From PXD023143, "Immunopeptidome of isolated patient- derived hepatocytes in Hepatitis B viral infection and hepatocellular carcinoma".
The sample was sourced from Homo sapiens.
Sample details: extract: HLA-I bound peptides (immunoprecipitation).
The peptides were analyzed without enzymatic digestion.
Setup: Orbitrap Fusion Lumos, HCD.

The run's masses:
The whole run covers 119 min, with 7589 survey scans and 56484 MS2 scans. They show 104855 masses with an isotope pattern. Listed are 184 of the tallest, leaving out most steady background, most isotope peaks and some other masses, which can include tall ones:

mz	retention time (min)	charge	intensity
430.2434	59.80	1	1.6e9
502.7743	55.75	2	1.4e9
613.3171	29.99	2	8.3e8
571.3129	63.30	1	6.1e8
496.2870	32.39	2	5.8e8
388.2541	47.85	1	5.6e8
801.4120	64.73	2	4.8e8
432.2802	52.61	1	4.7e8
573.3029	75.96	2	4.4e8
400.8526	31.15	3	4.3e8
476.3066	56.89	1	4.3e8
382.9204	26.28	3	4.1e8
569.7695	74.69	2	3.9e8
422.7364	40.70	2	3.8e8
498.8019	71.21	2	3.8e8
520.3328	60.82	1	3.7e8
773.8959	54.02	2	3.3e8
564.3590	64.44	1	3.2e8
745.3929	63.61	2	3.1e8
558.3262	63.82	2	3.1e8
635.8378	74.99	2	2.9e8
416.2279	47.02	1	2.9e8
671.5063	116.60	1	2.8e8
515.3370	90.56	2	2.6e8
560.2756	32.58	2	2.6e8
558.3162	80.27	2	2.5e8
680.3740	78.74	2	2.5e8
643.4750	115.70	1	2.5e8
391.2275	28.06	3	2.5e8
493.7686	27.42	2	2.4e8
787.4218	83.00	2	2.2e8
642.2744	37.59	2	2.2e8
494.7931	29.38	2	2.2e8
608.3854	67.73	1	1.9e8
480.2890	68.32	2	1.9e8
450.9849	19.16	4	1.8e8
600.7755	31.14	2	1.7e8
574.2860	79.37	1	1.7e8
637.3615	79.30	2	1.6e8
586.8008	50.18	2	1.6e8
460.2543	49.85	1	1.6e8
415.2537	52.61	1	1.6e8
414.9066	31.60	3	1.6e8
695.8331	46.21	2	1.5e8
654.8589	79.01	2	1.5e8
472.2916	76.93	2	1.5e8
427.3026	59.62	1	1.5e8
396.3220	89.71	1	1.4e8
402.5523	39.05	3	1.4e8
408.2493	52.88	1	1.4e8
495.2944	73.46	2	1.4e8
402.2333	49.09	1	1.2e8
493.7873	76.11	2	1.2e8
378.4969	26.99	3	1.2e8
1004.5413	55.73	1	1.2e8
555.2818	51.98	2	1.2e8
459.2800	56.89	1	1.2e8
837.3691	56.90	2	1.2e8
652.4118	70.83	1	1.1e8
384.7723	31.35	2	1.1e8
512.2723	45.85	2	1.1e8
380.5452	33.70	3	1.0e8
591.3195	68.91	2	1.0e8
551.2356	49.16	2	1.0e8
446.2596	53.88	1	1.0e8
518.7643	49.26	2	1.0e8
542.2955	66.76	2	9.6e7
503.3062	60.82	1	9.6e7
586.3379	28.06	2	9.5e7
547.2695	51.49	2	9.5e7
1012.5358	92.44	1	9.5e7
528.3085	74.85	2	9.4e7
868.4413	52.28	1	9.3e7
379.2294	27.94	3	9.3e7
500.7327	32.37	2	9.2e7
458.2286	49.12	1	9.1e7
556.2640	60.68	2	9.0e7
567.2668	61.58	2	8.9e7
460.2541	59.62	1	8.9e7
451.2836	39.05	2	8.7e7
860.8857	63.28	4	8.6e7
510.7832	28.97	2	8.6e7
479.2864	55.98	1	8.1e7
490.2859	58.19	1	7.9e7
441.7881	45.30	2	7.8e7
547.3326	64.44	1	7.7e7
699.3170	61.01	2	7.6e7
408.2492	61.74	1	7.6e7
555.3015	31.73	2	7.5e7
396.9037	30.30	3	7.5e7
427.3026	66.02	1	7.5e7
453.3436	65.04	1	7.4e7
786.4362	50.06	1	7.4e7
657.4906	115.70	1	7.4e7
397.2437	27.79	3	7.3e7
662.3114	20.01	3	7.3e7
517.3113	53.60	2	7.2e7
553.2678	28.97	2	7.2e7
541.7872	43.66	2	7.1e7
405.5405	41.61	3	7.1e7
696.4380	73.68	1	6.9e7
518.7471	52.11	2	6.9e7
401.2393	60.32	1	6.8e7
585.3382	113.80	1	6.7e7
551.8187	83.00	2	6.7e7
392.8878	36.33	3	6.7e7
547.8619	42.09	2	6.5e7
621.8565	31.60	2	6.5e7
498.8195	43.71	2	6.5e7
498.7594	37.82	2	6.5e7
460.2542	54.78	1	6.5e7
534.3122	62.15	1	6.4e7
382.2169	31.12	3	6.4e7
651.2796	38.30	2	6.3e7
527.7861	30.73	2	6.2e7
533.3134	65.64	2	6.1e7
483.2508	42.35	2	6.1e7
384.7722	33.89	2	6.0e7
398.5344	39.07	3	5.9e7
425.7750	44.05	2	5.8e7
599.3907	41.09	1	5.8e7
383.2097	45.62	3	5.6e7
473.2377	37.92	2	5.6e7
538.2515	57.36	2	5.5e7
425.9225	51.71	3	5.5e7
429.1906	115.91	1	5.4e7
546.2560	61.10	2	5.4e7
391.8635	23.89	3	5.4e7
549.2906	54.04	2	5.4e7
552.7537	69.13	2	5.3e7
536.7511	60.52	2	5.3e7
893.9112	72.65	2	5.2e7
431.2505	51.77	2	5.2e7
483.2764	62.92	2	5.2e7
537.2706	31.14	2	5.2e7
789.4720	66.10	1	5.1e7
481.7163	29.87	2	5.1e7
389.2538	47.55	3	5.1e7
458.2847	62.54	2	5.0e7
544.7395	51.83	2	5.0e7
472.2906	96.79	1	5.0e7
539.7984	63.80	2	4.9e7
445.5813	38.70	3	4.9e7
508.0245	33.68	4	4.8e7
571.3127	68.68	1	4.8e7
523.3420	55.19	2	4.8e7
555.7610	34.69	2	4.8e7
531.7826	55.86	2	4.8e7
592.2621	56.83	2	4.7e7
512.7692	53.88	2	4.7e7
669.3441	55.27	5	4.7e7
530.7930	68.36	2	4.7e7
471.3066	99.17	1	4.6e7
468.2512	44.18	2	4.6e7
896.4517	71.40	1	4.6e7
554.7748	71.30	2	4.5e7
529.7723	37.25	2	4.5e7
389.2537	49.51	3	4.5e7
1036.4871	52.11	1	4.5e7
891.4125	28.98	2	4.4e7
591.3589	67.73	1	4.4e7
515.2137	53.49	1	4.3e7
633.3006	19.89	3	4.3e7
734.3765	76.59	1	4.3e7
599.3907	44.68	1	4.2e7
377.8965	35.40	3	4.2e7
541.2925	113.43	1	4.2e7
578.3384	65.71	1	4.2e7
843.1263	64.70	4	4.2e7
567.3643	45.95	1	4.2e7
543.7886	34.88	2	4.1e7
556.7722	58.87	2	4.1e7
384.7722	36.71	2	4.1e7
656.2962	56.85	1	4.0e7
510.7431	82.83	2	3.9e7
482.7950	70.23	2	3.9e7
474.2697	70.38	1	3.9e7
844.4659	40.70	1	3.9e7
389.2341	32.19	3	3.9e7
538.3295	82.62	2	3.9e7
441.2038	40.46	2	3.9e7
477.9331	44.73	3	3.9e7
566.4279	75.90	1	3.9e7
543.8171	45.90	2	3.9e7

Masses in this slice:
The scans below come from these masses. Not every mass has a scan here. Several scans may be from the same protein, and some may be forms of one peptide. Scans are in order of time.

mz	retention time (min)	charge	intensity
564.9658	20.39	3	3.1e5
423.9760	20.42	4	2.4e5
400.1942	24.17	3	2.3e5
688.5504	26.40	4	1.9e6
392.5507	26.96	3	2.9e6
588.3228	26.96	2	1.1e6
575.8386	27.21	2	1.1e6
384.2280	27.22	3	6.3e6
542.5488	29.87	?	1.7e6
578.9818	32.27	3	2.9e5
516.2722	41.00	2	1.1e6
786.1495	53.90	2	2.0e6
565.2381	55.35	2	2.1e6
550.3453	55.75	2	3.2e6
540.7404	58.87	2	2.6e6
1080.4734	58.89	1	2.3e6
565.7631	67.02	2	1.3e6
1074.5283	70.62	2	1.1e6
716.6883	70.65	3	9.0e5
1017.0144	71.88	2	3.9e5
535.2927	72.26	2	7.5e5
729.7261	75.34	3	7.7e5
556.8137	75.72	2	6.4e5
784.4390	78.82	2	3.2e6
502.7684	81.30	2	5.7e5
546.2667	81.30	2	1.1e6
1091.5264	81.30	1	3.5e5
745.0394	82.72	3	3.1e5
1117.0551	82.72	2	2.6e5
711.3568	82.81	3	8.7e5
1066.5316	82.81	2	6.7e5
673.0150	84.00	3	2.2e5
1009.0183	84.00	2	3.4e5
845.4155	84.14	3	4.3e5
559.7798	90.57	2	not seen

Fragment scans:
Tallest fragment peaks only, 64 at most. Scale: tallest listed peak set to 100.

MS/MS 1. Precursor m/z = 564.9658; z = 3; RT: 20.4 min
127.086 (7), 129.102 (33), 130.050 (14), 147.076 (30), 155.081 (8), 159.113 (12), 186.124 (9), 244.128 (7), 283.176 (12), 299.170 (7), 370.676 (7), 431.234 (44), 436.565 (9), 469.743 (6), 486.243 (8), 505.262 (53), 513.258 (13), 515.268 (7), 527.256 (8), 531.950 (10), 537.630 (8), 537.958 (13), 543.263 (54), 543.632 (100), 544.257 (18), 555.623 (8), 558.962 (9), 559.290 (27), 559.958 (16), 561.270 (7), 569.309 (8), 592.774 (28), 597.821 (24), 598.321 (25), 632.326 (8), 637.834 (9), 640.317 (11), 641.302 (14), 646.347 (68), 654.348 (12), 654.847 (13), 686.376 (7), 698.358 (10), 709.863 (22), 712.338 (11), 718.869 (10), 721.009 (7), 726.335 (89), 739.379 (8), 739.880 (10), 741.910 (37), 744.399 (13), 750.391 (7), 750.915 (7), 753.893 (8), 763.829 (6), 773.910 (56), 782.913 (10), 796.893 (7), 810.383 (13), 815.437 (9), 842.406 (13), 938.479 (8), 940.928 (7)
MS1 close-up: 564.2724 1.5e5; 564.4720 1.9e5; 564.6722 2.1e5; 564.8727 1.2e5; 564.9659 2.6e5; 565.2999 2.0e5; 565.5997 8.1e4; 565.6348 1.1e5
Explained peaks: 147.08 y1 +Q; 750.39 y6; 632.33 y12 2+; 753.89 y14 2+ +SR; 744.40 b8; 815.44 b9 +A; 709.86 b14 2+; 773.91 b15 2+ +K; 130.05 y1-NH3; 569.31 b6-NH3; 159.11 a2; 543.63 p-CH4SO 3+; 558.96 p-H2O 3+; 559.29 p-NH3 3+
Putative IDs:
1. SVSRVGSAAQTRAM[Oxidation]KQ 90%
Protein: ATP synthase F(1) complex subunit alpha, mitochondrial (ATP5F1A, P25705)

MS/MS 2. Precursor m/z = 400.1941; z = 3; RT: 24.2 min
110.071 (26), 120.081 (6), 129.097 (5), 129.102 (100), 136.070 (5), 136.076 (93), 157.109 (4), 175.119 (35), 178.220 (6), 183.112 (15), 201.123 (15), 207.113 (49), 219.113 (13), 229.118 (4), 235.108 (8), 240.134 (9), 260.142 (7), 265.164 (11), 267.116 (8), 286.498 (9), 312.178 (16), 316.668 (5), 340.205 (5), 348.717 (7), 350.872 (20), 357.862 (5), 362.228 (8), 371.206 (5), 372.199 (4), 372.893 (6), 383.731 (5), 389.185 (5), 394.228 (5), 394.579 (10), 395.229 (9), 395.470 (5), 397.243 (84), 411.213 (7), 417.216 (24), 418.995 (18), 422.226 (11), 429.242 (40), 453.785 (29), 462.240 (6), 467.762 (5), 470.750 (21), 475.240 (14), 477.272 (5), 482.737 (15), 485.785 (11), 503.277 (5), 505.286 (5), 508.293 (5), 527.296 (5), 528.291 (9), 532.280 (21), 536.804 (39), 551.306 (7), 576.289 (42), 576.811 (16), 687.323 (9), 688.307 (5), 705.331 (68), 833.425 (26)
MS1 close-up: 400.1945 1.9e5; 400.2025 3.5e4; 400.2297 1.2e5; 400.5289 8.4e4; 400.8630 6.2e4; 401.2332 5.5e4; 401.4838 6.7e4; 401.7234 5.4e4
Explained peaks: 175.12 y1 +R; 312.18 y2 +H; 475.24 y3 +Y; 576.29 y4 +T; 705.33 y5 +E; 833.43 y6 +K; 417.22 y6 2+; 482.74 y7 2+ +M; 235.11 b2 +AY; 157.11 y1-H2O; 687.32 y5-H2O; 688.31 y5-NH3; 207.11 a2; 389.19 int MKE; 110.07 imm. H; 136.08 imm. Y
Putative IDs:
1. AYMKETYHR 99%
Protein: Peroxisomal acyl-coenzyme A oxidase 1 (ACOX1, Q15067)

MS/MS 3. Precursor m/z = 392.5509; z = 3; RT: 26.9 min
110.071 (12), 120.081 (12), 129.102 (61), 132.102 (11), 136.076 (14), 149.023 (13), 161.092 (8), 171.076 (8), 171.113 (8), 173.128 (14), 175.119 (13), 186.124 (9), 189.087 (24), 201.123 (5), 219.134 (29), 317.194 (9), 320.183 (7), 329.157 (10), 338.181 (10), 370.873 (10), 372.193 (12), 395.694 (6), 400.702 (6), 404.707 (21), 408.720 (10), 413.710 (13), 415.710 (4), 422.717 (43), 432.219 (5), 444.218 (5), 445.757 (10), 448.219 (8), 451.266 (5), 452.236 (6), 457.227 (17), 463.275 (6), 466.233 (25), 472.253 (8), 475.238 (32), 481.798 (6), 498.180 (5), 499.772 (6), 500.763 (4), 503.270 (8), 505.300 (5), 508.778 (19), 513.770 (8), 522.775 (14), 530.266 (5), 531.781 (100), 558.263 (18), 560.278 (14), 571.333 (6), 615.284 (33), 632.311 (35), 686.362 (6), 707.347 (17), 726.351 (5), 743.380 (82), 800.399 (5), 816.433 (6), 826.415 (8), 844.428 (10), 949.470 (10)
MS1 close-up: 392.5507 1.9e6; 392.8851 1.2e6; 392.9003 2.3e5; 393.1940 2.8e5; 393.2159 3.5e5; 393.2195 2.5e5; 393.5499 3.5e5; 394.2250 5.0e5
Explained peaks: 132.10 y1 +I; 219.13 y2 +S; 320.18 y3 +T; 505.30 y5 +GK; 445.76 y8 2+ +RQT; 503.27 y9 2+ +D; 531.78 y10 2+ +G; 171.11 b2 +IG; 522.78 b10 2+; 201.12 y2-H2O; 513.77 b10-H2O 2+; 329.16 int GDR
Putative IDs:
1. IGDRQTGKTSI 99%
Protein: ATP synthase F(1) complex subunit alpha, mitochondrial (ATP5F1A, P25705)
Further peaks fit a co-eluting peptide: KDVKFGADARA/3 at m/z 393.22, with 317.19 y3; 432.22 y4; 560.28 y6; 707.35 y7

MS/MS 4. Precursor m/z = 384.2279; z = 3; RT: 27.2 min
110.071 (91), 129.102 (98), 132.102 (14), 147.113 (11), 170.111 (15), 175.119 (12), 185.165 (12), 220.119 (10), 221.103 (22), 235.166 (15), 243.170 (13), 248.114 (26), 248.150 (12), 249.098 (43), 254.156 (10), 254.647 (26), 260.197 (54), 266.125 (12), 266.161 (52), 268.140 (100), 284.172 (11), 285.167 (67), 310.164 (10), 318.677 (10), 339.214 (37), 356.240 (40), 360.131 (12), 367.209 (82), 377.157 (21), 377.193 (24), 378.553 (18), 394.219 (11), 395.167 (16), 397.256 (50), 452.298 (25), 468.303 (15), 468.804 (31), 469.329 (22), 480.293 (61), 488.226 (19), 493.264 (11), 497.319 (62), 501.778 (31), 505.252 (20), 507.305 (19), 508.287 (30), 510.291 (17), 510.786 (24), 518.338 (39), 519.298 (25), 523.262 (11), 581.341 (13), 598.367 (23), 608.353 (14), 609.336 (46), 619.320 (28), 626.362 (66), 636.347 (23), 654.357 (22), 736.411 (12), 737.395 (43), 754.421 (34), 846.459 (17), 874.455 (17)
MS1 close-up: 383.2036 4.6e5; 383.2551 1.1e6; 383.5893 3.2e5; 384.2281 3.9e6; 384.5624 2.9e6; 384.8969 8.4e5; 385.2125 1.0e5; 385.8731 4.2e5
Explained peaks: 132.10 y1 +L; 260.20 y2 +K; 397.26 y3 +H; 654.36 y5 +EQ; 285.17 b2 +QR; 497.32 b4 +VL; 626.36 b5 +E; 754.42 b6 +Q; 510.29 b8 2+ +HK; 243.17 y2-NH3; 507.31 y4-H2O; 508.29 y4-NH3; 254.65 y4-NH3 2+; 636.35 y5-H2O; 318.68 y5-H2O 2+; 268.14 b2-NH3; 367.21 b3-NH3; 480.29 b4-NH3; 608.35 b5-H2O; 609.34 b5-NH3; 736.41 b6-H2O; 737.40 b6-NH3; 874.46 b7-NH3; 501.78 b8-NH3 2+; 356.24 a3; 598.37 a5; 378.55 p-NH3 3+; 266.13 int QH; 266.16 int HK; 377.16 int EQH-H2O; 394.22 int QHK; 395.17 int EQH; 523.26 int EQHK; 110.07 imm. H
Putative IDs:
1. QRVLEQHKL 99%
Protein: Moesin (MSN, P26038) (or a close relative)

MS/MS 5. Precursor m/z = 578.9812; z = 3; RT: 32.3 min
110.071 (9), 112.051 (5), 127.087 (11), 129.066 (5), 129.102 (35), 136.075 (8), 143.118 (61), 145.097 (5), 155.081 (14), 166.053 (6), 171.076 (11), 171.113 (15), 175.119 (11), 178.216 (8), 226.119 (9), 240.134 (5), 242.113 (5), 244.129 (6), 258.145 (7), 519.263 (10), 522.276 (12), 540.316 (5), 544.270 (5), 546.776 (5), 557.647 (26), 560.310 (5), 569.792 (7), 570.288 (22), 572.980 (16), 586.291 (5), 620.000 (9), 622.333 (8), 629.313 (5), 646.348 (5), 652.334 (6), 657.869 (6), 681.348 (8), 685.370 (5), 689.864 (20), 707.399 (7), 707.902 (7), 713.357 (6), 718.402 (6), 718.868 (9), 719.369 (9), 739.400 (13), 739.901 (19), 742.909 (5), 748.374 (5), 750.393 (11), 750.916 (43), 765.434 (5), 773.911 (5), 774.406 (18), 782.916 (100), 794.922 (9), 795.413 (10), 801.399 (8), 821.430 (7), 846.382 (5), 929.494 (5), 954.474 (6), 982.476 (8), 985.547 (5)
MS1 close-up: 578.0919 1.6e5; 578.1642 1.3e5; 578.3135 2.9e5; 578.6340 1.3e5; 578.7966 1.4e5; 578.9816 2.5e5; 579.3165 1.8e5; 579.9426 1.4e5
Explained peaks: 622.33 y5; 750.39 y6 +Q; 821.43 y7 +A; 646.35 y12 2+; 689.86 y13 2+ +S; 739.40 y14 2+ +V; 782.92 y15 2+ +S; 522.28 y15 3+; 171.11 b2 +GL; 258.15 b3 +S; 985.55 b11; 794.92 b16 2+; 129.10 y1-H2O; 657.87 y13-CH4SO 2+; 681.35 y13-NH3 2+; 707.40 y14-CH4SO 2+; 750.92 y15-CH4SO 2+; 773.91 y15-H2O 2+; 774.41 y15-NH3 2+; 240.13 b3-H2O; 143.12 a2; 557.65 p-CH4SO 3+; 572.98 p-H2O 3+; 226.12 int VGS-H2O; 244.13 int VGS; 707.90 y14-CH4SO 2+ isotope; 739.90 y14 2+ isotope
Putative IDs:
1. GLSVSRVGSAAQTRAM[Oxidation]K 99%
Protein: ATP synthase F(1) complex subunit alpha, mitochondrial (ATP5F1A, P25705)

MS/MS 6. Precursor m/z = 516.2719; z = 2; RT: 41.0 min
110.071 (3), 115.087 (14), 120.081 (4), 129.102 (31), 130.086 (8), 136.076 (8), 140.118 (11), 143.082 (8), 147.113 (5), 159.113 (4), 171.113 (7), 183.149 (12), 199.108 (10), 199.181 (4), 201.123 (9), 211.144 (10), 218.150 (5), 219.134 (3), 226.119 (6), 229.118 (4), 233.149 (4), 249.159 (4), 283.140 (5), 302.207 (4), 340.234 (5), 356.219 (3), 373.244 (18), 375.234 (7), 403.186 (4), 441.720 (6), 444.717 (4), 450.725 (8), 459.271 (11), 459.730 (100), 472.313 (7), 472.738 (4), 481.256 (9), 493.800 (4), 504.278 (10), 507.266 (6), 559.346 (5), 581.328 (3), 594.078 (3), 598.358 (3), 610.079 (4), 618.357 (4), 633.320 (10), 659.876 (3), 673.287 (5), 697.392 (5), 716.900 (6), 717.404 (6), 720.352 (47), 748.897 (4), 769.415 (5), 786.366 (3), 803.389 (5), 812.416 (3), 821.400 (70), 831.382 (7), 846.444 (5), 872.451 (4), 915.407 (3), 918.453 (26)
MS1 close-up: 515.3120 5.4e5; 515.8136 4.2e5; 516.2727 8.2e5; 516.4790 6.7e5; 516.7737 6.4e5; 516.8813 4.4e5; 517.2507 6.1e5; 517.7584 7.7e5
Explained peaks: 375.23 y3 +SRL; 504.28 y4 +E; 633.32 y5 +E; 720.35 y6 +S; 821.40 y7 +T; 918.45 y8 +P; 459.73 y8 2+; 211.14 b2 +LP; 450.73 b8 2+; 803.39 y7-H2O; 441.72 b8-H2O 2+; 183.15 a2; 507.27 p-H2O 2+; 171.11 int PT-CO; 199.11 int PT
Putative IDs:
1. LPTSEESRL 98%
Protein: Zinc finger protein 609 (ZNF609, O15014)

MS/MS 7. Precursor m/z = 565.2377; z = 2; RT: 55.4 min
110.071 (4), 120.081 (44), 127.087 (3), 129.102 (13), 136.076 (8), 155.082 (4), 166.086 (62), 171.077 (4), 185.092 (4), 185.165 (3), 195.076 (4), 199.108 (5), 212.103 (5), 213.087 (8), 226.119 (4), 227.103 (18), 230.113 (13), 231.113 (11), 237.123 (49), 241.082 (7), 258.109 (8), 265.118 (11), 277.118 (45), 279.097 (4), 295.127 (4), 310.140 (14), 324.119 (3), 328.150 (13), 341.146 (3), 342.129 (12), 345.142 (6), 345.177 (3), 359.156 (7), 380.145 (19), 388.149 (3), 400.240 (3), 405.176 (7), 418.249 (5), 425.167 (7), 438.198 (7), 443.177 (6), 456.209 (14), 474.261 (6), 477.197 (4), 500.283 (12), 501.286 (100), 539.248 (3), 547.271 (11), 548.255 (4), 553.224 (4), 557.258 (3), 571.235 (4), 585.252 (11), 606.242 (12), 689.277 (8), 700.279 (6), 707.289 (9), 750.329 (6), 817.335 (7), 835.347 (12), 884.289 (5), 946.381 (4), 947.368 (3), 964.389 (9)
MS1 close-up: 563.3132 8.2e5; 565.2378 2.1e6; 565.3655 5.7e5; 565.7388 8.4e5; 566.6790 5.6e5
Explained peaks: 166.09 y1 +F; 295.13 y2 +E; 750.33 y6; 265.12 b2 +TY; 380.15 b3 +D; 477.20 b4 +P; 606.24 b5 +E; 707.29 b6 +T; 835.35 b7 +Q; 964.39 b8 +E; 277.12 y2-H2O; 405.18 y3-H2O; 689.28 b6-H2O; 817.34 b7-H2O; 946.38 b8-H2O; 947.37 b8-NH3; 237.12 a2; 185.09 int DP-CO; 199.11 int PE-CO; 212.10 int TQ-H2O; 213.09 int DP; 227.10 int PE; 230.11 int TQ; 258.11 int QE; 279.10 int YD; 310.14 int PET-H2O; 324.12 int DPE-H2O; 328.15 int PET; 341.15 int ETQ-H2O; 342.13 int DPE; 359.16 int ETQ; 443.18 int DPET; 456.21 int PETQ; 585.25 int PETQE; 120.08 imm. F; 136.08 imm. Y
Putative IDs:
1. TYDPETQEF 99%
Protein: Peroxisomal acyl-coenzyme A oxidase 1 (ACOX1, Q15067)

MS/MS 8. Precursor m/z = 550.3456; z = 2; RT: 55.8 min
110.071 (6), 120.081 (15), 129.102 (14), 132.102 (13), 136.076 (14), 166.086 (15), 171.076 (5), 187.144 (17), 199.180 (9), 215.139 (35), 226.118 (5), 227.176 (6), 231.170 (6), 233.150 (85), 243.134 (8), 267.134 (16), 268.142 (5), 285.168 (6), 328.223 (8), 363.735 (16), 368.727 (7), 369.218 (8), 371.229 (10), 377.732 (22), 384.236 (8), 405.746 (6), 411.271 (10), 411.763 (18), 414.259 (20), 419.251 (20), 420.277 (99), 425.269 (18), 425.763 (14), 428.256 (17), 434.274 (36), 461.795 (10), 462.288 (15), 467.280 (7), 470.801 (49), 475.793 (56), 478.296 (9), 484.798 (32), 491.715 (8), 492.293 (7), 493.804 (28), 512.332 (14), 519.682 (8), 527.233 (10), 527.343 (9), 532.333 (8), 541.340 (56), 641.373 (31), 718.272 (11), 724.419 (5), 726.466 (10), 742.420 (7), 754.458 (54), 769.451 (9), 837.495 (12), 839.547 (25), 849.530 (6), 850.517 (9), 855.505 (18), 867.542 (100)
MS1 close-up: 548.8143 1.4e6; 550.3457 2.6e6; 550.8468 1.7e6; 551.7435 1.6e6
Explained peaks: 132.10 y1 +L; 233.15 y2 +T; 285.17 b2 +QR; 384.24 b3 +V; 512.33 b4 +K; 641.37 b5 +E; 754.46 b6 +L; 377.73 b6 2+; 867.54 b7 +L; 434.27 b7 2+; 484.80 b8 2+ +T; 215.14 y2-H2O; 328.22 y3-H2O; 268.14 b2-NH3; 368.73 b6-H2O 2+; 369.22 b6-NH3 2+; 849.53 b7-H2O; 850.52 b7-NH3; 425.27 b7-H2O 2+; 425.76 b7-NH3 2+; 475.79 b8-H2O 2+; 726.47 a6; 839.55 a7; 541.34 p-H2O 2+; 199.18 int LL-CO; 227.18 int LL; 243.13 int EL; 371.23 int KEL
Putative IDs:
1. QRVKELLTL 99%
Protein: Peroxisomal acyl-coenzyme A oxidase 1 (ACOX1, Q15067)

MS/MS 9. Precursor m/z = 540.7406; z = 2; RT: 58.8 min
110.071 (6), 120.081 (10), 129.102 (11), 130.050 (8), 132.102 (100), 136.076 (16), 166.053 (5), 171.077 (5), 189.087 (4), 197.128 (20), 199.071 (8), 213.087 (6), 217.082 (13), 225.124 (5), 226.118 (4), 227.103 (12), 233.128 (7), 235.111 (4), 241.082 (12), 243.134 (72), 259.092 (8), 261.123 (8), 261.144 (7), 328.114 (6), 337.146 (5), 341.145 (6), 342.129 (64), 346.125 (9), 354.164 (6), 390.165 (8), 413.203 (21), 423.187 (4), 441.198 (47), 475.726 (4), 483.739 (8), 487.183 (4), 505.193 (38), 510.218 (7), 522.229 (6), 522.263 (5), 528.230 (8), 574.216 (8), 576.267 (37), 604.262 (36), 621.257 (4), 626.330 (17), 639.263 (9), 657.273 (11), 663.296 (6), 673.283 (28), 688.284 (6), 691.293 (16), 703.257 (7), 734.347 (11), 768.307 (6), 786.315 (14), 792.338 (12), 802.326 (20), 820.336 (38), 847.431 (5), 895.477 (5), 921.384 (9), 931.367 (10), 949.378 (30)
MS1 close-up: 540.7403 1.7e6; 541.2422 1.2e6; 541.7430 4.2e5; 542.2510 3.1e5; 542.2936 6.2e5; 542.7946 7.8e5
Explained peaks: 132.10 y1 +L; 261.14 y2 +E; 261.12 b2 +YP; 390.17 b3 +E; 505.19 b4 +D; 604.26 b5 +V; 691.29 b6 +S; 820.34 b7 +E; 949.38 b8 +E; 243.13 y2-H2O; 487.18 b4-H2O; 673.28 b6-H2O; 802.33 b7-H2O; 931.37 b8-H2O; 233.13 a2; 576.27 a5; 663.30 a6; 792.34 a7; 921.38 a8; 189.09 int SE-CO; 199.07 int SE-H2O; 217.08 int SE; 227.10 int PE; 241.08 int EE-H2O; 259.09 int EE; 328.11 int SEE-H2O; 342.13 int PED; 346.13 int SEE; 441.20 int PEDV; 528.23 int PEDVS; 657.27 int PEDVSE; 136.08 imm. Y
Putative IDs:
1. YPEDVSEEL 95%
Protein: Moesin (MSN, P26038)

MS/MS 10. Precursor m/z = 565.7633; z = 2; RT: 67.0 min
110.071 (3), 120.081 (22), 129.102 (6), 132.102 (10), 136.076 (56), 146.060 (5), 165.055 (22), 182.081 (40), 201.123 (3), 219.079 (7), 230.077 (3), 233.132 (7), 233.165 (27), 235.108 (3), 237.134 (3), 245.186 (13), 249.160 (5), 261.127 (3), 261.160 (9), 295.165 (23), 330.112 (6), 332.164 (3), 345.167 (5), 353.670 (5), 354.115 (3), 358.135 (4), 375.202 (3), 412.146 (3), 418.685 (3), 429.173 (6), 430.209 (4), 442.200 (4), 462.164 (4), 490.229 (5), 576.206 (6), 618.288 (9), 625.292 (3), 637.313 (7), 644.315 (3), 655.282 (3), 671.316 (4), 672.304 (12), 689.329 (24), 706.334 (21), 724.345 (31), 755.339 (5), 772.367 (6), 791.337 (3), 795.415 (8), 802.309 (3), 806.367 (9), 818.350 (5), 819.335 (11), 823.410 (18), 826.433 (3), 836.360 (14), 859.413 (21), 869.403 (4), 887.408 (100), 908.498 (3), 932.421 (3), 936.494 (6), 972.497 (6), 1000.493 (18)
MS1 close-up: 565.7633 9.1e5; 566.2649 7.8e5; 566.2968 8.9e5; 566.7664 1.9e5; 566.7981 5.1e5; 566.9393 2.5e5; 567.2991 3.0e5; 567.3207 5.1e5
Explained peaks: 182.08 y1 +Y; 295.17 y2 +L; 442.20 y3 +M[Oxidation]; 261.16 b2 +FL; 375.20 b3 +N; 490.23 b4 +D; 618.29 b5 +Q; 689.33 b6 +A; 836.36 b7 +M[Oxidation]; 806.37 y7-CH4SO; 671.32 b6-H2O; 672.30 b6-NH3; 772.37 b7-CH4SO; 818.35 b7-H2O; 819.34 b7-NH3; 932.42 b8-NH3; 233.17 a2; 332.16 int AM[Oxidation]L; 358.14 int NDQ; 429.17 int NDQA; 462.16 int DQAM[Oxidation]; 120.08 imm. F; 136.08 imm. Y
Putative IDs:
1. FLNDQAM[Oxidation]LY 99%
Protein: Trafficking protein particle complex subunit 8 (TRAPPC8, Q9Y2L5)

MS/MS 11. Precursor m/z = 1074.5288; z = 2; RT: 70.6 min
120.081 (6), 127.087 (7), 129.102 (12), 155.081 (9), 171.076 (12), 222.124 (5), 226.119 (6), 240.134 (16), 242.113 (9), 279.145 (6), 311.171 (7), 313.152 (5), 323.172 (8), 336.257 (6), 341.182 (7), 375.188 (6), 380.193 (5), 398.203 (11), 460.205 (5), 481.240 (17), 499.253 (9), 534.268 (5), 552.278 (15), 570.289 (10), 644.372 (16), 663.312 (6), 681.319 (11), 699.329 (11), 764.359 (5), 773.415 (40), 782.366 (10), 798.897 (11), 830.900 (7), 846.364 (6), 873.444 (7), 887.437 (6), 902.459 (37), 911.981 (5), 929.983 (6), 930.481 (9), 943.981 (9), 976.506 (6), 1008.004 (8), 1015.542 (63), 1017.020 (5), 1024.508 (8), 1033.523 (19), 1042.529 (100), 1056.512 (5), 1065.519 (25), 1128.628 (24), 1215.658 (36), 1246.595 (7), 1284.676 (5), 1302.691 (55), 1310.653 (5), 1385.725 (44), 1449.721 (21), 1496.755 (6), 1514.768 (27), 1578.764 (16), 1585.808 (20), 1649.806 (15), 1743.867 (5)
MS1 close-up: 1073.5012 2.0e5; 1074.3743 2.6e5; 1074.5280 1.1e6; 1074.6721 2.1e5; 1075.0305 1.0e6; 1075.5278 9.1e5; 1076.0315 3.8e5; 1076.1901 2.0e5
Explained peaks: 375.19 y4; 644.37 y6 +RI; 773.42 y7 +E; 902.46 y8 +E; 1015.54 y9 +L; 1128.63 y10 +I; 1215.66 y11 +S; 1302.69 y12 +S; 1449.72 y13 +M[Oxidation]; 1578.76 y14 +E; 1649.81 y15 +A; 240.13 b2 +[Gln->pyro-Glu]-QK; 341.18 b3 +T; 398.20 b4 +G; 499.25 b5 +T; 570.29 b6 +A; 699.33 b7 +E; 846.36 b8 +M[Oxidation]; 1246.60 b12; 830.90 b15 2+ +EER; 887.44 b16 2+ +I; 943.98 b17 2+ +L; 1008.00 b19 2+ +GA; 1284.68 y12-H2O; 1385.73 y13-CH4SO; 1514.77 y14-CH4SO; 1585.81 y15-CH4SO; 1743.87 y17-CH4SO; 222.12 b2-H2O; 323.17 b3-H2O; 380.19 b4-H2O; 481.24 b5-H2O; 552.28 b6-H2O; 681.32 b7-H2O; 782.37 b8-CH4SO; 1042.53 p-CH4SO 2+; 1065.52 p-H2O 2+
Putative IDs:
1. [Gln->pyro-Glu]-QKTGTAEM[Oxidation]SSILEERILGAD 99%
Protein: ATP synthase F(1) complex subunit alpha, mitochondrial (ATP5F1A, P25705)

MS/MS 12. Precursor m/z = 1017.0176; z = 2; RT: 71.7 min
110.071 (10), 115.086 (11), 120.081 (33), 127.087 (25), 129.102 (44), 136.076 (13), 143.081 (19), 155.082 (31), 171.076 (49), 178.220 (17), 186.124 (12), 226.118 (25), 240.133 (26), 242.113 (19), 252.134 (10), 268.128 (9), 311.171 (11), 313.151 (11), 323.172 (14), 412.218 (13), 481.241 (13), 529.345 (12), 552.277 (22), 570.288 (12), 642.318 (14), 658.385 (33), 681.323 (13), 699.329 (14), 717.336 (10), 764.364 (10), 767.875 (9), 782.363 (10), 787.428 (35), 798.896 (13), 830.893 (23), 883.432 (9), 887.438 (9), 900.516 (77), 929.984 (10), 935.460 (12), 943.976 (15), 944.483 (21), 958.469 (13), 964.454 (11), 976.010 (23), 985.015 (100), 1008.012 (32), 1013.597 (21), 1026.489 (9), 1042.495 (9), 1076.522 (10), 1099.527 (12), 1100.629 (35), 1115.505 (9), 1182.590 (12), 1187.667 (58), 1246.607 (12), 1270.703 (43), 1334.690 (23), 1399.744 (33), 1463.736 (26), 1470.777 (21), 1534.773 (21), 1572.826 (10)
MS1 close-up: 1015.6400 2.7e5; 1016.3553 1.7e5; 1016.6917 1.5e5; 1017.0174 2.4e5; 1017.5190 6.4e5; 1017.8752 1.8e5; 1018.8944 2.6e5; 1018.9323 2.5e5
Compared with scan 11, the neutral mass is about 115.02 Da lighter. The peaks in common include scan 11's b2, b6, b7, b12, b15 2+, b16 2+ and b17 2+. Shifted by that mass: scan 11's y6 to 529.35 (y5 here), y7 to 658.39 (y6 here), y8 to 787.43 (y7 here), y9 to 900.52 (y8 here), y10 to 1013.60 (y9 here).
Explained peaks: 529.35 y5; 658.39 y6 +E; 787.43 y7 +E; 900.52 y8 +L; 1013.60 y9 +I; 1100.63 y10 +S; 1187.67 y11 +S; 1334.69 y12 +M[Oxidation]; 1463.74 y13 +E; 1534.77 y14 +A; 240.13 b2 +[Gln->pyro-Glu]-QK; 570.29 b6; 699.33 b7 +E; 1246.61 b12; 830.89 b15 2+ +EER; 887.44 b16 2+ +I; 943.98 b17 2+ +L; 1270.70 y12-CH4SO; 1399.74 y13-CH4SO; 1470.78 y14-CH4SO; 323.17 b3-H2O; 481.24 b5-H2O; 552.28 b6-H2O; 681.32 b7-H2O; 782.36 b8-CH4SO; 1115.51 b11-H2O; 1182.59 b12-CH4SO; 935.46 b17-NH3 2+; 985.02 p-CH4SO 2+; 1008.01 p-H2O 2+; 944.48 b17 2+ isotope
Putative IDs:
1. [Gln->pyro-Glu]-QKTGTAEM[Oxidation]SSILEERILGA 99%
Protein: ATP synthase F(1) complex subunit alpha, mitochondrial (ATP5F1A, P25705)

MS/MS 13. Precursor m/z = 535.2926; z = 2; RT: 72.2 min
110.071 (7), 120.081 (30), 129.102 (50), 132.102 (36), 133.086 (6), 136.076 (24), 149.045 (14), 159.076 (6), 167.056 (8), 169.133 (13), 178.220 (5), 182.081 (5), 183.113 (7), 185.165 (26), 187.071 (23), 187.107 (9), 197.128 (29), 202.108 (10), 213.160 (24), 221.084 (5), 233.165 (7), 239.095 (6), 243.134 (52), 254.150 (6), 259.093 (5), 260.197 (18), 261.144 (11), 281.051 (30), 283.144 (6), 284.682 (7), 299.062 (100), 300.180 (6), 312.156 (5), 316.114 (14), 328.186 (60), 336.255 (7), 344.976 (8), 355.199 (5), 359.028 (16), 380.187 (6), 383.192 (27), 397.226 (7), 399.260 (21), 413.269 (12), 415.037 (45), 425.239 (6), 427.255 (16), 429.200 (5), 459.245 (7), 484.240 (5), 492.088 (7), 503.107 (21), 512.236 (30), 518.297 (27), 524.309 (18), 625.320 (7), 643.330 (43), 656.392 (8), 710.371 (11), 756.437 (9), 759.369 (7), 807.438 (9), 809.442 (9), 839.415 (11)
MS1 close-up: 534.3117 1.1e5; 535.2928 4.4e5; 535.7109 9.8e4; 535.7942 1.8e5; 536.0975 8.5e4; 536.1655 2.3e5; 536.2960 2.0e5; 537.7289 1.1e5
Explained peaks: 132.10 y1 +L; 261.14 y2 +E; 643.33 y6; 213.16 b2 +IV; 328.19 b3 +D; 427.26 b4 +V; 524.31 b5 +P; 809.44 b8 +VGE; 243.13 y2-H2O; 429.20 y4-H2O; 625.32 y6-H2O; 839.42 y8-H2O; 185.17 a2; 399.26 a4; 254.15 int PVG; 312.16 int DVP; 316.11 int GEE; 383.19 int PVGE; 512.24 int PVGEE
Putative IDs:
1. IVDVPVGEEL 99%
Protein: ATP synthase F(1) complex subunit alpha, mitochondrial (ATP5F1A, P25705)

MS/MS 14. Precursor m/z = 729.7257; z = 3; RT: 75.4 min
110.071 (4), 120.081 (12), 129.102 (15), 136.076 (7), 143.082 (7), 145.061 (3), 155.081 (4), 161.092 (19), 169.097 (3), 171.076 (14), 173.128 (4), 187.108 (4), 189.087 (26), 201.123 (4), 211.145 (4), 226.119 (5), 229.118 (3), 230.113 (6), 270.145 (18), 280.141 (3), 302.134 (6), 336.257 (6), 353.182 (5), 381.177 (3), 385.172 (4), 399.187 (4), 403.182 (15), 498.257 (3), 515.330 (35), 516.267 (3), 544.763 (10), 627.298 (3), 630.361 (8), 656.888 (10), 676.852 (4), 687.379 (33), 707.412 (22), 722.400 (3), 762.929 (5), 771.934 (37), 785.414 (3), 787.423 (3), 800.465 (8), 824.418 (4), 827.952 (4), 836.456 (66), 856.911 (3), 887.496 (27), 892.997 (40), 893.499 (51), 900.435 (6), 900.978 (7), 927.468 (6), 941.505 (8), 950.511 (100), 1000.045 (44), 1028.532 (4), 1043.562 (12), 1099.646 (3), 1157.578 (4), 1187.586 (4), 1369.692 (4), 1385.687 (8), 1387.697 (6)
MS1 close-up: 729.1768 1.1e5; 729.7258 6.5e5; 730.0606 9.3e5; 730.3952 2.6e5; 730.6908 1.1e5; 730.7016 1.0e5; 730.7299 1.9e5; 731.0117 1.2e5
Explained peaks: 515.33 y5; 630.36 y6 +D; 687.38 y7 +G; 800.47 y8 +I; 887.50 y9 +S; 1099.65 y11 +VL; 656.89 y13 2+ +GR; 707.41 y14 2+ +T; 771.93 y15 2+ +E; 836.46 y16 2+ +E; 893.00 y17 2+ +L; 950.51 y18 2+ +D; 1000.05 y19 2+ +V; 1043.56 y20 2+ +S; 189.09 b2 +TS; 403.18 b4 +VD; 516.27 b5 +L; 544.76 b10 2+; 1187.59 b11 +V; 1387.70 b13 +LS; 762.93 y15-H2O 2+; 941.51 y18-H2O 2+; 171.08 b2-H2O; 270.15 b3-H2O; 385.17 b4-H2O; 498.26 b5-H2O; 627.30 b6-H2O; 1369.69 b13-H2O; 161.09 a2; 169.10 int SV-H2O; 173.13 int LS-CO; 187.11 int SV; 201.12 int LS; 229.12 int DL; 302.13 int SVD; 893.50 y17 2+ isotope
Putative IDs:
1. TSVDLEETGRVLSIGDGIARV 99%
Protein: ATP synthase F(1) complex subunit alpha, mitochondrial (ATP5F1A, P25705)

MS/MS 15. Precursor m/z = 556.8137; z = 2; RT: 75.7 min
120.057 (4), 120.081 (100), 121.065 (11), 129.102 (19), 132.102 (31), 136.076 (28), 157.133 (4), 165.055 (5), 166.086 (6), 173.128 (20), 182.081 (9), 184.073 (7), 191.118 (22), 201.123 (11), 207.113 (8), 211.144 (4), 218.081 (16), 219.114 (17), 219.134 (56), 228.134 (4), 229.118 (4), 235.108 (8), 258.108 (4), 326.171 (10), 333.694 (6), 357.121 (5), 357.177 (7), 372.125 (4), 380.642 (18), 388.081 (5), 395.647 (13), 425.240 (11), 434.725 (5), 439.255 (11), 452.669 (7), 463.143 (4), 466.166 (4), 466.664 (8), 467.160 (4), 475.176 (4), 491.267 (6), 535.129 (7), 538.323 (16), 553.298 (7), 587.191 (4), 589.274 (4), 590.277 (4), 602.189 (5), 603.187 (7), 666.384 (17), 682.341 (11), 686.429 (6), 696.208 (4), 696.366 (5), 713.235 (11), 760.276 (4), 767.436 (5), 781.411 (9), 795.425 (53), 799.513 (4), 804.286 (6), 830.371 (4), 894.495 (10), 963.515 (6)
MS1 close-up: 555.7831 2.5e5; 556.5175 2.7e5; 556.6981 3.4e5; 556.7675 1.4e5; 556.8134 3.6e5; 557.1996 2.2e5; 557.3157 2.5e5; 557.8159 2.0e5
Explained peaks: 132.10 y1 +L; 219.13 y2 +S; 211.14 b2 +LP; 439.26 b4 +VE; 538.32 b5 +V; 666.38 b6 +Q; 795.43 b7 +E; 894.50 b8 +V; 201.12 y2-H2O; 963.52 b9-H2O; 767.44 a7; 326.17 int PVE; 357.18 int EVQ; 425.24 int PVEV; 553.30 int PVEVQ; 682.34 int PVEVQE
Putative IDs:
1. LPVEVQEVSL 99%
Protein: Regulation of nuclear pre-mRNA domain-containing protein 1A (RPRD1A, Q96P16)

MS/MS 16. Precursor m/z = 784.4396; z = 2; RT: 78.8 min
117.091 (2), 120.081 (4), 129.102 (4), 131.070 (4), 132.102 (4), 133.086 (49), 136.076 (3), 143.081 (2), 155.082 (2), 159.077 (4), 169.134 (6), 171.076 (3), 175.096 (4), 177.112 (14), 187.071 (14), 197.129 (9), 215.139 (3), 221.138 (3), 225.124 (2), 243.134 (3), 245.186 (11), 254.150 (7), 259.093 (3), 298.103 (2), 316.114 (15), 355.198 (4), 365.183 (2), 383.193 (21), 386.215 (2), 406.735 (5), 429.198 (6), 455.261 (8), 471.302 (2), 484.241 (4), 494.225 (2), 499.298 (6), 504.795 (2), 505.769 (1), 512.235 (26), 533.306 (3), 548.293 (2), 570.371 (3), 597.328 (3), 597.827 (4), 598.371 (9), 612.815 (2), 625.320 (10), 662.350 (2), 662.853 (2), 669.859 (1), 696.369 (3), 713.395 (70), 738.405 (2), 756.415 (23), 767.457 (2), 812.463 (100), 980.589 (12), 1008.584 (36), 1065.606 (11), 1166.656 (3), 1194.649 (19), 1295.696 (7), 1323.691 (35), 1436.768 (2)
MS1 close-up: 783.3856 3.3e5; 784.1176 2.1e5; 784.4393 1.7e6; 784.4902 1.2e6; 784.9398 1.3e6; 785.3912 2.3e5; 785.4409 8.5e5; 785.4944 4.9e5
Explained peaks: 132.10 y1 +L; 245.19 y2 +L; 756.42 y7; 386.22 b4; 499.30 b5 +I; 598.37 b6 +V; 713.40 b7 +D; 812.46 b8 +V; 406.74 b8 2+; 455.26 b9 2+ +P; 1008.58 b10 +V; 504.80 b10 2+; 1065.61 b11 +G; 533.31 b11 2+; 1194.65 b12 +E; 597.83 b12 2+; 1323.69 b13 +E; 662.35 b13 2+; 1436.77 b14 +L; 738.41 y7-H2O; 696.37 b7-NH3; 471.30 a5; 570.37 a6; 980.59 a10; 1166.66 a12; 1295.70 a13; 159.08 int TG; 169.13 int VP-CO; 187.07 int GE; 197.13 int VP; 215.14 int EL-CO; 225.12 int EL-H2O; 243.13 int EL; 254.15 int PVG; 259.09 int EE; 298.10 int GEE-H2O; 316.11 int GEE; 383.19 int PVGE; 429.20 int GEEL; 512.24 int PVGEE; 625.32 int PVGEEL; 662.85 b13 2+ isotope
Putative IDs:
1. RTGAIVDVPVGEELL 99%
Protein: ATP synthase F(1) complex subunit alpha, mitochondrial (ATP5F1A, P25705)

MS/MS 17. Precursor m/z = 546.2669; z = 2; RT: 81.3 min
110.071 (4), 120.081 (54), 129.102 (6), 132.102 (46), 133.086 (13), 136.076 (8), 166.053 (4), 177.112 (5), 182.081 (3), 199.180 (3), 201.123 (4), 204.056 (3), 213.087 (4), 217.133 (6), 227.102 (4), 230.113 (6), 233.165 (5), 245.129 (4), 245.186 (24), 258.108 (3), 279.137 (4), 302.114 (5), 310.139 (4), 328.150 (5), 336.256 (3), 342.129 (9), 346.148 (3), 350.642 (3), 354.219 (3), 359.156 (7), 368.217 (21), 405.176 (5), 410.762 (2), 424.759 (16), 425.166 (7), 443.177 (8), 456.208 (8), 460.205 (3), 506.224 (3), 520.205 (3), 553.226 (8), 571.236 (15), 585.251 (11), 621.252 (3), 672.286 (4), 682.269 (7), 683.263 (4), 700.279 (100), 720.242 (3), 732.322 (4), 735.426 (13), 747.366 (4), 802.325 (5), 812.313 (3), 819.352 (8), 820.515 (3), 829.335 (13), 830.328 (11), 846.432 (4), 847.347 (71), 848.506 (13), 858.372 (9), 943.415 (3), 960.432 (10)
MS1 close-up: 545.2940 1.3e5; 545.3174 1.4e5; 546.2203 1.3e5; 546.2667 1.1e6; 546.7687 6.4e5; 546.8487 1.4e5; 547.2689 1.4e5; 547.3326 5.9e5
Explained peaks: 132.10 y1 +L; 245.19 y2 +I; 213.09 b2 +DP; 342.13 b3 +E; 443.18 b4 +T; 571.24 b5 +Q; 700.28 b6 +E; 847.35 b7 +F; 960.43 b8 +I; 425.17 b4-H2O; 553.23 b5-H2O; 682.27 b6-H2O; 829.34 b7-H2O; 672.29 a6; 819.35 a7; 227.10 int PE; 230.11 int TQ; 258.11 int QE; 310.14 int PET-H2O; 328.15 int PET; 359.16 int ETQ; 405.18 int QEF; 456.21 int PETQ; 506.22 int TQEF; 585.25 int PETQE; 732.32 int PETQEF; 120.08 imm. F
Putative IDs:
1. DPETQEFIL 99%
Protein: Peroxisomal acyl-coenzyme A oxidase 1 (ACOX1, Q15067)

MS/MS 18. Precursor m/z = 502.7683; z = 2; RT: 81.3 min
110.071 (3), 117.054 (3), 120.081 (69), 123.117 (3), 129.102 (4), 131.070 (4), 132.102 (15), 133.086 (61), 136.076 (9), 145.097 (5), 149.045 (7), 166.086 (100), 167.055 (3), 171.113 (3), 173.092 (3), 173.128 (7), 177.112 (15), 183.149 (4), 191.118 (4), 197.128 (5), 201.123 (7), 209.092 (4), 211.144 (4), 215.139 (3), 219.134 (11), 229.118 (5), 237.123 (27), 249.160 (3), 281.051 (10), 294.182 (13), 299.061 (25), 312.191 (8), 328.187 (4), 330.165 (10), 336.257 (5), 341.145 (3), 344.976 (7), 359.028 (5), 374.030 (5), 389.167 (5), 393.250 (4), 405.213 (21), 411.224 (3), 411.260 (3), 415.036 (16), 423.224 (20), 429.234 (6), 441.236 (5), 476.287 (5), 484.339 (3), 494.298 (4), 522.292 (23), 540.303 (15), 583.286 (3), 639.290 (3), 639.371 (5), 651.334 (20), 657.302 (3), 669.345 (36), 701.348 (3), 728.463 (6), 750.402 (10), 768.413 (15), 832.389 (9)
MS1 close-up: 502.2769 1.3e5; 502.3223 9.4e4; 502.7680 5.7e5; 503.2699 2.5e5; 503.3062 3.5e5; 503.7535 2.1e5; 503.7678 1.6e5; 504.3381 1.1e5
Explained peaks: 166.09 y1 +F; 237.12 y2 +A; 441.24 b4; 540.30 b5 +V; 669.35 b6 +E; 768.41 b7 +V; 209.09 b2-H2O; 423.22 b4-H2O; 522.29 b5-H2O; 651.33 b6-H2O; 750.40 b7-H2O; 312.19 a3; 171.11 int VA; 173.13 int TV-CO; 183.15 int PI-CO; 197.13 int IT-H2O; 201.12 int TV; 211.14 int PI; 215.14 int IT; 229.12 int VE; 328.19 int VEV; 330.17 int TVE; 411.26 int PITV; 429.23 int TVEV; 639.37 int PITVEV; 120.08 imm. F
Putative IDs:
1. EPITVEVAF 99%
Protein: Trafficking protein particle complex subunit 8 (TRAPPC8, Q9Y2L5)

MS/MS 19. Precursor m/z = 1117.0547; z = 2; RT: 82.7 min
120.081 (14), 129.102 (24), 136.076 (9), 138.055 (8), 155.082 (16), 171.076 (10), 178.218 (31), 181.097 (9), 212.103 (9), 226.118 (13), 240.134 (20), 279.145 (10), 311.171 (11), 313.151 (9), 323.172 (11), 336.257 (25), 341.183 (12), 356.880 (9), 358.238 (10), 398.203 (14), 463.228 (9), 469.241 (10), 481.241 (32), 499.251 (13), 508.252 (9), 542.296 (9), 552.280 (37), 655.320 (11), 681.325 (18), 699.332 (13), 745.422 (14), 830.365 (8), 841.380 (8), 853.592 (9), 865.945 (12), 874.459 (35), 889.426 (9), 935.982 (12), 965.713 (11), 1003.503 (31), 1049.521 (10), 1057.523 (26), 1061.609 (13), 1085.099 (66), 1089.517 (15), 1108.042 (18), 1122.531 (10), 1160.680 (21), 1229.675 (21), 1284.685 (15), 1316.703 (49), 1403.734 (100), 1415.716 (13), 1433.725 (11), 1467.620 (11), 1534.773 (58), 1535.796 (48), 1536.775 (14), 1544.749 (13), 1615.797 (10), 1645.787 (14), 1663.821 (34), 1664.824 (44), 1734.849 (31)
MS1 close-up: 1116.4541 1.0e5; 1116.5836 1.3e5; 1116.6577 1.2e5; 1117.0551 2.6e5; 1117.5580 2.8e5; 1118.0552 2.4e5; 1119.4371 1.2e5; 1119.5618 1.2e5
Against scan 11, the neutral mass is about 85.05 Da heavier. Recurring here: that scan's b2, b3, b4, b5 and b7. Moved by the same mass: scan 11's y13 to 1534.77 (y14 here), y14 to 1663.82 (y15 here), y15 to 1734.85 (y16 here).
Explained peaks: 745.42 y7; 874.46 y8 +E; 1003.50 y9 +E; 1229.68 y11 +IL; 1316.70 y12 +S; 1403.73 y13 +S; 1534.77 y14 +M; 1663.82 y15 +E; 1734.85 y16 +A; 240.13 b2 +[Gln->pyro-Glu]-QK; 341.18 b3 +T; 398.20 b4 +G; 499.25 b5 +T; 699.33 b7 +AE; 830.37 b8 +M; 935.98 b17 2+; 1057.52 b20 2+ +GAD; 323.17 b3-H2O; 481.24 b5-H2O; 552.28 b6-H2O; 681.33 b7-H2O; 1108.04 p-H2O 2+; 1664.82 y15 isotope
Putative IDs:
1. [Gln->pyro-Glu]-QKTGTAEMSSILEERILGADT 99%
Protein: ATP synthase F(1) complex subunit alpha, mitochondrial (ATP5F1A, P25705)

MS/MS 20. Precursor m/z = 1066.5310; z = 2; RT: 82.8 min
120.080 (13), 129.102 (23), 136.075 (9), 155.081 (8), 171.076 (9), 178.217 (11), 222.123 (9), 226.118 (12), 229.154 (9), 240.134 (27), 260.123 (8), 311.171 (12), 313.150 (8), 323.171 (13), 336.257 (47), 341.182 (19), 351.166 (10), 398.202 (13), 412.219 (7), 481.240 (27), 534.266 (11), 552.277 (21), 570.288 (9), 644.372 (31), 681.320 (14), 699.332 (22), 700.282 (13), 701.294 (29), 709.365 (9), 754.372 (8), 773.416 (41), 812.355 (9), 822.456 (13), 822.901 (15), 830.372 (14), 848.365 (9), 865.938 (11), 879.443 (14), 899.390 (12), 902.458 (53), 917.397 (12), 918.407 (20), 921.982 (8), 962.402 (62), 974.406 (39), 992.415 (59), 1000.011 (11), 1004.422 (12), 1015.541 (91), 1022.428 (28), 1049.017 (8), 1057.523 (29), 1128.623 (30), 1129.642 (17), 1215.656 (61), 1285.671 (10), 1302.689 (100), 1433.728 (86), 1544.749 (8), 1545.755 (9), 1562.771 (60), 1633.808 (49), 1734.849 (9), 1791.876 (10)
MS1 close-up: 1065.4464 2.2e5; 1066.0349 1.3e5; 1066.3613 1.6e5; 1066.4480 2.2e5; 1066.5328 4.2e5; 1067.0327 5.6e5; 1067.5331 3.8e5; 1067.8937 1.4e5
Relative to scan 11, the neutral mass is about 16.00 Da lighter. Recurring here: scan 11's b7, y6, y7, y8, y9, y10, y11 and y12. Shifted by that mass, divided by the ion's charge: scan 11's b8 to 830.37, b15 2+ to 822.90, b16 2+ to 879.44, b19 2+ to 1000.01, y13 to 1433.73.
Explained peaks: 644.37 y6; 773.42 y7 +E; 902.46 y8 +E; 1015.54 y9 +L; 1128.62 y10 +I; 1215.66 y11 +S; 1302.69 y12 +S; 1433.73 y13 +M; 1562.77 y14 +E; 1633.81 y15 +A; 1734.85 y16 +T; 1791.88 y17 +G; 240.13 b2 +[Gln->pyro-Glu]-QK; 341.18 b3 +T; 398.20 b4 +G; 570.29 b6 +TA; 699.33 b7 +E; 830.37 b8 +M; 917.40 b9 +S; 822.90 b15 2+; 879.44 b16 2+ +I; 1000.01 b19 2+ +LGA; 1285.67 y12-NH3; 1544.75 y14-H2O; 1545.76 y14-NH3; 222.12 b2-H2O; 323.17 b3-H2O; 481.24 b5-H2O; 552.28 b6-H2O; 681.32 b7-H2O; 812.36 b8-H2O; 899.39 b9-H2O; 1057.52 p-H2O 2+; 260.12 int TGT
Putative IDs:
1. [Gln->pyro-Glu]-QKTGTAEMSSILEERILGAD 99%
Protein: ATP synthase F(1) complex subunit alpha, mitochondrial (ATP5F1A, P25705)

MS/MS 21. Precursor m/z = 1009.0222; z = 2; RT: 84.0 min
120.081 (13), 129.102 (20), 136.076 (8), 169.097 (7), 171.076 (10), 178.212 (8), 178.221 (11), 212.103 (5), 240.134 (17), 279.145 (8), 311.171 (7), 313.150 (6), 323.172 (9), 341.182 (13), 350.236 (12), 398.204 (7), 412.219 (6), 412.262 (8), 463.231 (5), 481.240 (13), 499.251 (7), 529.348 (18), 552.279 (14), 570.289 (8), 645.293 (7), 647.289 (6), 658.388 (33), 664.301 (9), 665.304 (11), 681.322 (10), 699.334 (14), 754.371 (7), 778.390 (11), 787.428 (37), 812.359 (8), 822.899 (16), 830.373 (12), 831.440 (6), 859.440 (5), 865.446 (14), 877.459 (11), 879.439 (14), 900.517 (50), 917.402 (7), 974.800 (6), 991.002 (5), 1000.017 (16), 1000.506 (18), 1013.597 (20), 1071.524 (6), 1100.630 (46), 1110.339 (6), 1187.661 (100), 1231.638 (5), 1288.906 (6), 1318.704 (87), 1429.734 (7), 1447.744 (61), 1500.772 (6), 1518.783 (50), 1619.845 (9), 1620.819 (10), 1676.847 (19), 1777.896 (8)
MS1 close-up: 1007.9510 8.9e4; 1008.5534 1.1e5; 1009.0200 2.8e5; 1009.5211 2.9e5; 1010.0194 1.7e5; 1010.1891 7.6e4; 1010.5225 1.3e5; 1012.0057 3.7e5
Compared with scan 12, this peptide measures about 15.99 Da lighter. Recurring here: scan 12's b7, y5, y6, y7, y8, y9, y10 and y11. Shifted by that mass, divided by the ion's charge: scan 12's b15 2+ to 822.90, b16 2+ to 879.44, y12 to 1318.70, y13 to 1447.74, y14 to 1518.78.
Explained peaks: 529.35 y5; 658.39 y6 +E; 787.43 y7 +E; 900.52 y8 +L; 1013.60 y9 +I; 1100.63 y10 +S; 1187.66 y11 +S; 1318.70 y12 +M; 1447.74 y13 +E; 1518.78 y14 +A; 1619.85 y15 +T; 1676.85 y16 +G; 1777.90 y17 +T; 240.13 b2 +[Gln->pyro-Glu]-QK; 341.18 b3 +T; 398.20 b4 +G; 499.25 b5 +T; 570.29 b6 +A; 699.33 b7 +E; 830.37 b8 +M; 917.40 b9 +S; 822.90 b15 2+; 879.44 b16 2+ +I; 1429.73 y13-H2O; 1500.77 y14-H2O; 323.17 b3-H2O; 481.24 b5-H2O; 552.28 b6-H2O; 681.32 b7-H2O; 812.36 b8-H2O; 1000.02 p-H2O 2+; 1000.51 p-NH3 2+
Putative IDs:
1. [Gln->pyro-Glu]-QKTGTAEMSSILEERILGA 99%
Protein: ATP synthase F(1) complex subunit alpha, mitochondrial (ATP5F1A, P25705)

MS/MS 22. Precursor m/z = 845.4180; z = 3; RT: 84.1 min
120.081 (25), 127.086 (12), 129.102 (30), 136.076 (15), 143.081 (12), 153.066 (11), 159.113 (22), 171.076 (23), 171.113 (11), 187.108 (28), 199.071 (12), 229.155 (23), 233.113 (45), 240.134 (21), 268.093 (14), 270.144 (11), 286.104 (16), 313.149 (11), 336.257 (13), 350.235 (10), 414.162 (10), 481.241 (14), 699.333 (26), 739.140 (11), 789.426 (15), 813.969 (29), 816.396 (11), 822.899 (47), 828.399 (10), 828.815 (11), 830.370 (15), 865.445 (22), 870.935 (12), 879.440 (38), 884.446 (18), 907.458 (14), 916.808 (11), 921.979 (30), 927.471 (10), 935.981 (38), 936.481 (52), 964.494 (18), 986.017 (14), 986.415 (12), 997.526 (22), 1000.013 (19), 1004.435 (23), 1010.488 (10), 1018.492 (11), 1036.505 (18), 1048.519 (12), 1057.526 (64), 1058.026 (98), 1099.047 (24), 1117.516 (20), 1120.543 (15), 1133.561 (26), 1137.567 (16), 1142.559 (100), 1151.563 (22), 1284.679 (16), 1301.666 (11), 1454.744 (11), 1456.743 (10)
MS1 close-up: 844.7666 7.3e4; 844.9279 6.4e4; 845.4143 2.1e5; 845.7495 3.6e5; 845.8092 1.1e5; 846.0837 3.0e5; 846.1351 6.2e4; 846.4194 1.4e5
Against scan 19, this peptide measures about 301.14 Da heavier. The peaks in common include scan 19's b2, b7, b8, b17 2+ and b20 2+.
Explained peaks: 233.11 y2 +VD; 1018.49 y19 2+; 240.13 b2 +[Gln->pyro-Glu]-QK; 699.33 b7; 830.37 b8 +M; 1004.44 b10 +SS; 1117.52 b11 +I; 822.90 b15 2+; 879.44 b16 2+ +I; 935.98 b17 2+ +L; 964.49 b18 2+ +G; 1000.01 b19 2+ +A; 1057.53 b20 2+ +D; 1151.56 b22 2+ +TS; 481.24 b5-H2O; 986.42 b10-H2O; 870.94 b16-NH3 2+; 927.47 b17-NH3 2+; 1048.52 b20-H2O 2+; 1099.05 b21-H2O 2+; 1142.56 b22-H2O 2+; 159.11 int SV-CO; 171.11 int LG; 187.11 int SV; 936.48 b17 2+ isotope; 1058.03 b20 2+ isotope
Putative IDs:
1. [Gln->pyro-Glu]-QKTGTAEMSSILEERILGADTSVD 99%
Protein: ATP synthase F(1) complex subunit alpha, mitochondrial (ATP5F1A, P25705)

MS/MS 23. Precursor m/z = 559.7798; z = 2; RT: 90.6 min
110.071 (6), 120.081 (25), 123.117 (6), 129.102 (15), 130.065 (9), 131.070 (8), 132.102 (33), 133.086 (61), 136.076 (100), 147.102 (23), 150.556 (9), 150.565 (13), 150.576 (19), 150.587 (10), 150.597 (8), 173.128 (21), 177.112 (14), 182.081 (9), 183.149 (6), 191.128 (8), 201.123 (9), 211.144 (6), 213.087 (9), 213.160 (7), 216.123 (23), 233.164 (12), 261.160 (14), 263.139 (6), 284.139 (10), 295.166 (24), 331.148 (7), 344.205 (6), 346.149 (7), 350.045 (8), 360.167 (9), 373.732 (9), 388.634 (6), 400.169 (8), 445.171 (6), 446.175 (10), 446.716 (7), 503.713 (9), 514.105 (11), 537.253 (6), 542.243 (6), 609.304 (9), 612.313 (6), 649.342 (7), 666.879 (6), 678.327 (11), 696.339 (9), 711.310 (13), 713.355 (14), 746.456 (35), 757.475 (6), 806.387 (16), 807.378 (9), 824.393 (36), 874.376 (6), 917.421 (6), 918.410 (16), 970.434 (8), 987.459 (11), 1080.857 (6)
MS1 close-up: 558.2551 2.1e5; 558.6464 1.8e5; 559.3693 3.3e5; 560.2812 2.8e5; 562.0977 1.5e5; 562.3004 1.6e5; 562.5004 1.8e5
Explained peaks: 132.10 y1 +L; 295.17 y2 +Y; 211.14 b2 +IP; 609.30 b5 +DPW; 696.34 b6 +S; 824.39 b7 +Q; 987.46 b8 +Y; 678.33 b6-H2O; 806.39 b7-H2O; 970.43 b8-NH3; 183.15 a2; 711.31 int PDPWSQ; 136.08 imm. Y
Putative IDs:
1. IPDPWSQYL 99%
Protein: Trafficking protein particle complex subunit 8 (TRAPPC8, Q9Y2L5)

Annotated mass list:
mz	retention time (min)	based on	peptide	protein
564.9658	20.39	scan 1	SVSRVGSAAQTRAM[Oxidation]KQ	ATP5F1A
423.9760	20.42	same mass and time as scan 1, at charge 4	SVSRVGSAAQTRAM[Oxidation]KQ	ATP5F1A
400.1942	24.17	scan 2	AYMKETYHR	ACOX1
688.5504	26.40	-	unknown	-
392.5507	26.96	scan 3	IGDRQTGKTSI	ATP5F1A
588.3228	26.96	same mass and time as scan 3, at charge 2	IGDRQTGKTSI	ATP5F1A
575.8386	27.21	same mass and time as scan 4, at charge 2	QRVLEQHKL	MSN (or a close relative)
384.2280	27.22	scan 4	QRVLEQHKL	MSN (or a close relative)
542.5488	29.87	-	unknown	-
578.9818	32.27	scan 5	GLSVSRVGSAAQTRAM[Oxidation]K	ATP5F1A
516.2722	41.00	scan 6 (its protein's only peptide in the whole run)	LPTSEESRL	ZNF609 (rests on one peptide)
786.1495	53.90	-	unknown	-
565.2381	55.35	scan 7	TYDPETQEF	ACOX1
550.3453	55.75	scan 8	QRVKELLTL	ACOX1
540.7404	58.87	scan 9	YPEDVSEEL	MSN
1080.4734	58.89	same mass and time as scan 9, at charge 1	YPEDVSEEL	MSN
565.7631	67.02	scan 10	FLNDQAM[Oxidation]LY	TRAPPC8
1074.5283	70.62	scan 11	[Gln->pyro-Glu]-QKTGTAEM[Oxidation]SSILEERILGAD	ATP5F1A
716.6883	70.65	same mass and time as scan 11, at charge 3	[Gln->pyro-Glu]-QKTGTAEM[Oxidation]SSILEERILGAD	ATP5F1A
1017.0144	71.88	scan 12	[Gln->pyro-Glu]-QKTGTAEM[Oxidation]SSILEERILGA	ATP5F1A
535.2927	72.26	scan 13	IVDVPVGEEL	ATP5F1A
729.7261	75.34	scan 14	TSVDLEETGRVLSIGDGIARV	ATP5F1A
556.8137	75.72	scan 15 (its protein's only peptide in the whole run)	LPVEVQEVSL	RPRD1A (rests on one peptide)
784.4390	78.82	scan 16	RTGAIVDVPVGEELL	ATP5F1A
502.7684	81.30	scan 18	EPITVEVAF	TRAPPC8
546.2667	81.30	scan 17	DPETQEFIL	ACOX1
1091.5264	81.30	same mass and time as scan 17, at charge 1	DPETQEFIL	ACOX1
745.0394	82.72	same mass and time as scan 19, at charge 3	[Gln->pyro-Glu]-QKTGTAEMSSILEERILGADT	ATP5F1A
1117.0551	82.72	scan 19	[Gln->pyro-Glu]-QKTGTAEMSSILEERILGADT	ATP5F1A
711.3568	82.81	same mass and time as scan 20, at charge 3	[Gln->pyro-Glu]-QKTGTAEMSSILEERILGAD	ATP5F1A
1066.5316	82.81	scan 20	[Gln->pyro-Glu]-QKTGTAEMSSILEERILGAD	ATP5F1A
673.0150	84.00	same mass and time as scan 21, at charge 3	[Gln->pyro-Glu]-QKTGTAEMSSILEERILGA	ATP5F1A
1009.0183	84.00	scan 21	[Gln->pyro-Glu]-QKTGTAEMSSILEERILGA	ATP5F1A
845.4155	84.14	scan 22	[Gln->pyro-Glu]-QKTGTAEMSSILEERILGADTSVD	ATP5F1A
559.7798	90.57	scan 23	IPDPWSQYL	TRAPPC8

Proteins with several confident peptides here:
- Scans 1, 3, 5, 11, 12, 13, 14, 16, 19, 20, 21 and 22: 10 peptides of ATP synthase F(1) complex subunit alpha, mitochondrial (ATP5F1A, P25705). These scans cover residues 44-84, 133-147, 211-221 and 411-428 of its 553 residues.
- Scans 2, 7, 8 and 17: 4 peptides of Peroxisomal acyl-coenzyme A oxidase 1 (ACOX1, Q15067). These scans cover residues 155-165, 346-354 and 590-598 of its 660 residues.
- Scans 4 and 9: 2 peptides of Moesin (MSN, P26038). These scans cover residues 85-93 and 155-163 of its 577 residues. 1 of the peptides could also come from a close relative.
- Scans 10, 18 and 23: 3 peptides of Trafficking protein particle complex subunit 8 (TRAPPC8, Q9Y2L5). These scans cover residues 241-249, 450-458 and 753-761 of its 1435 residues.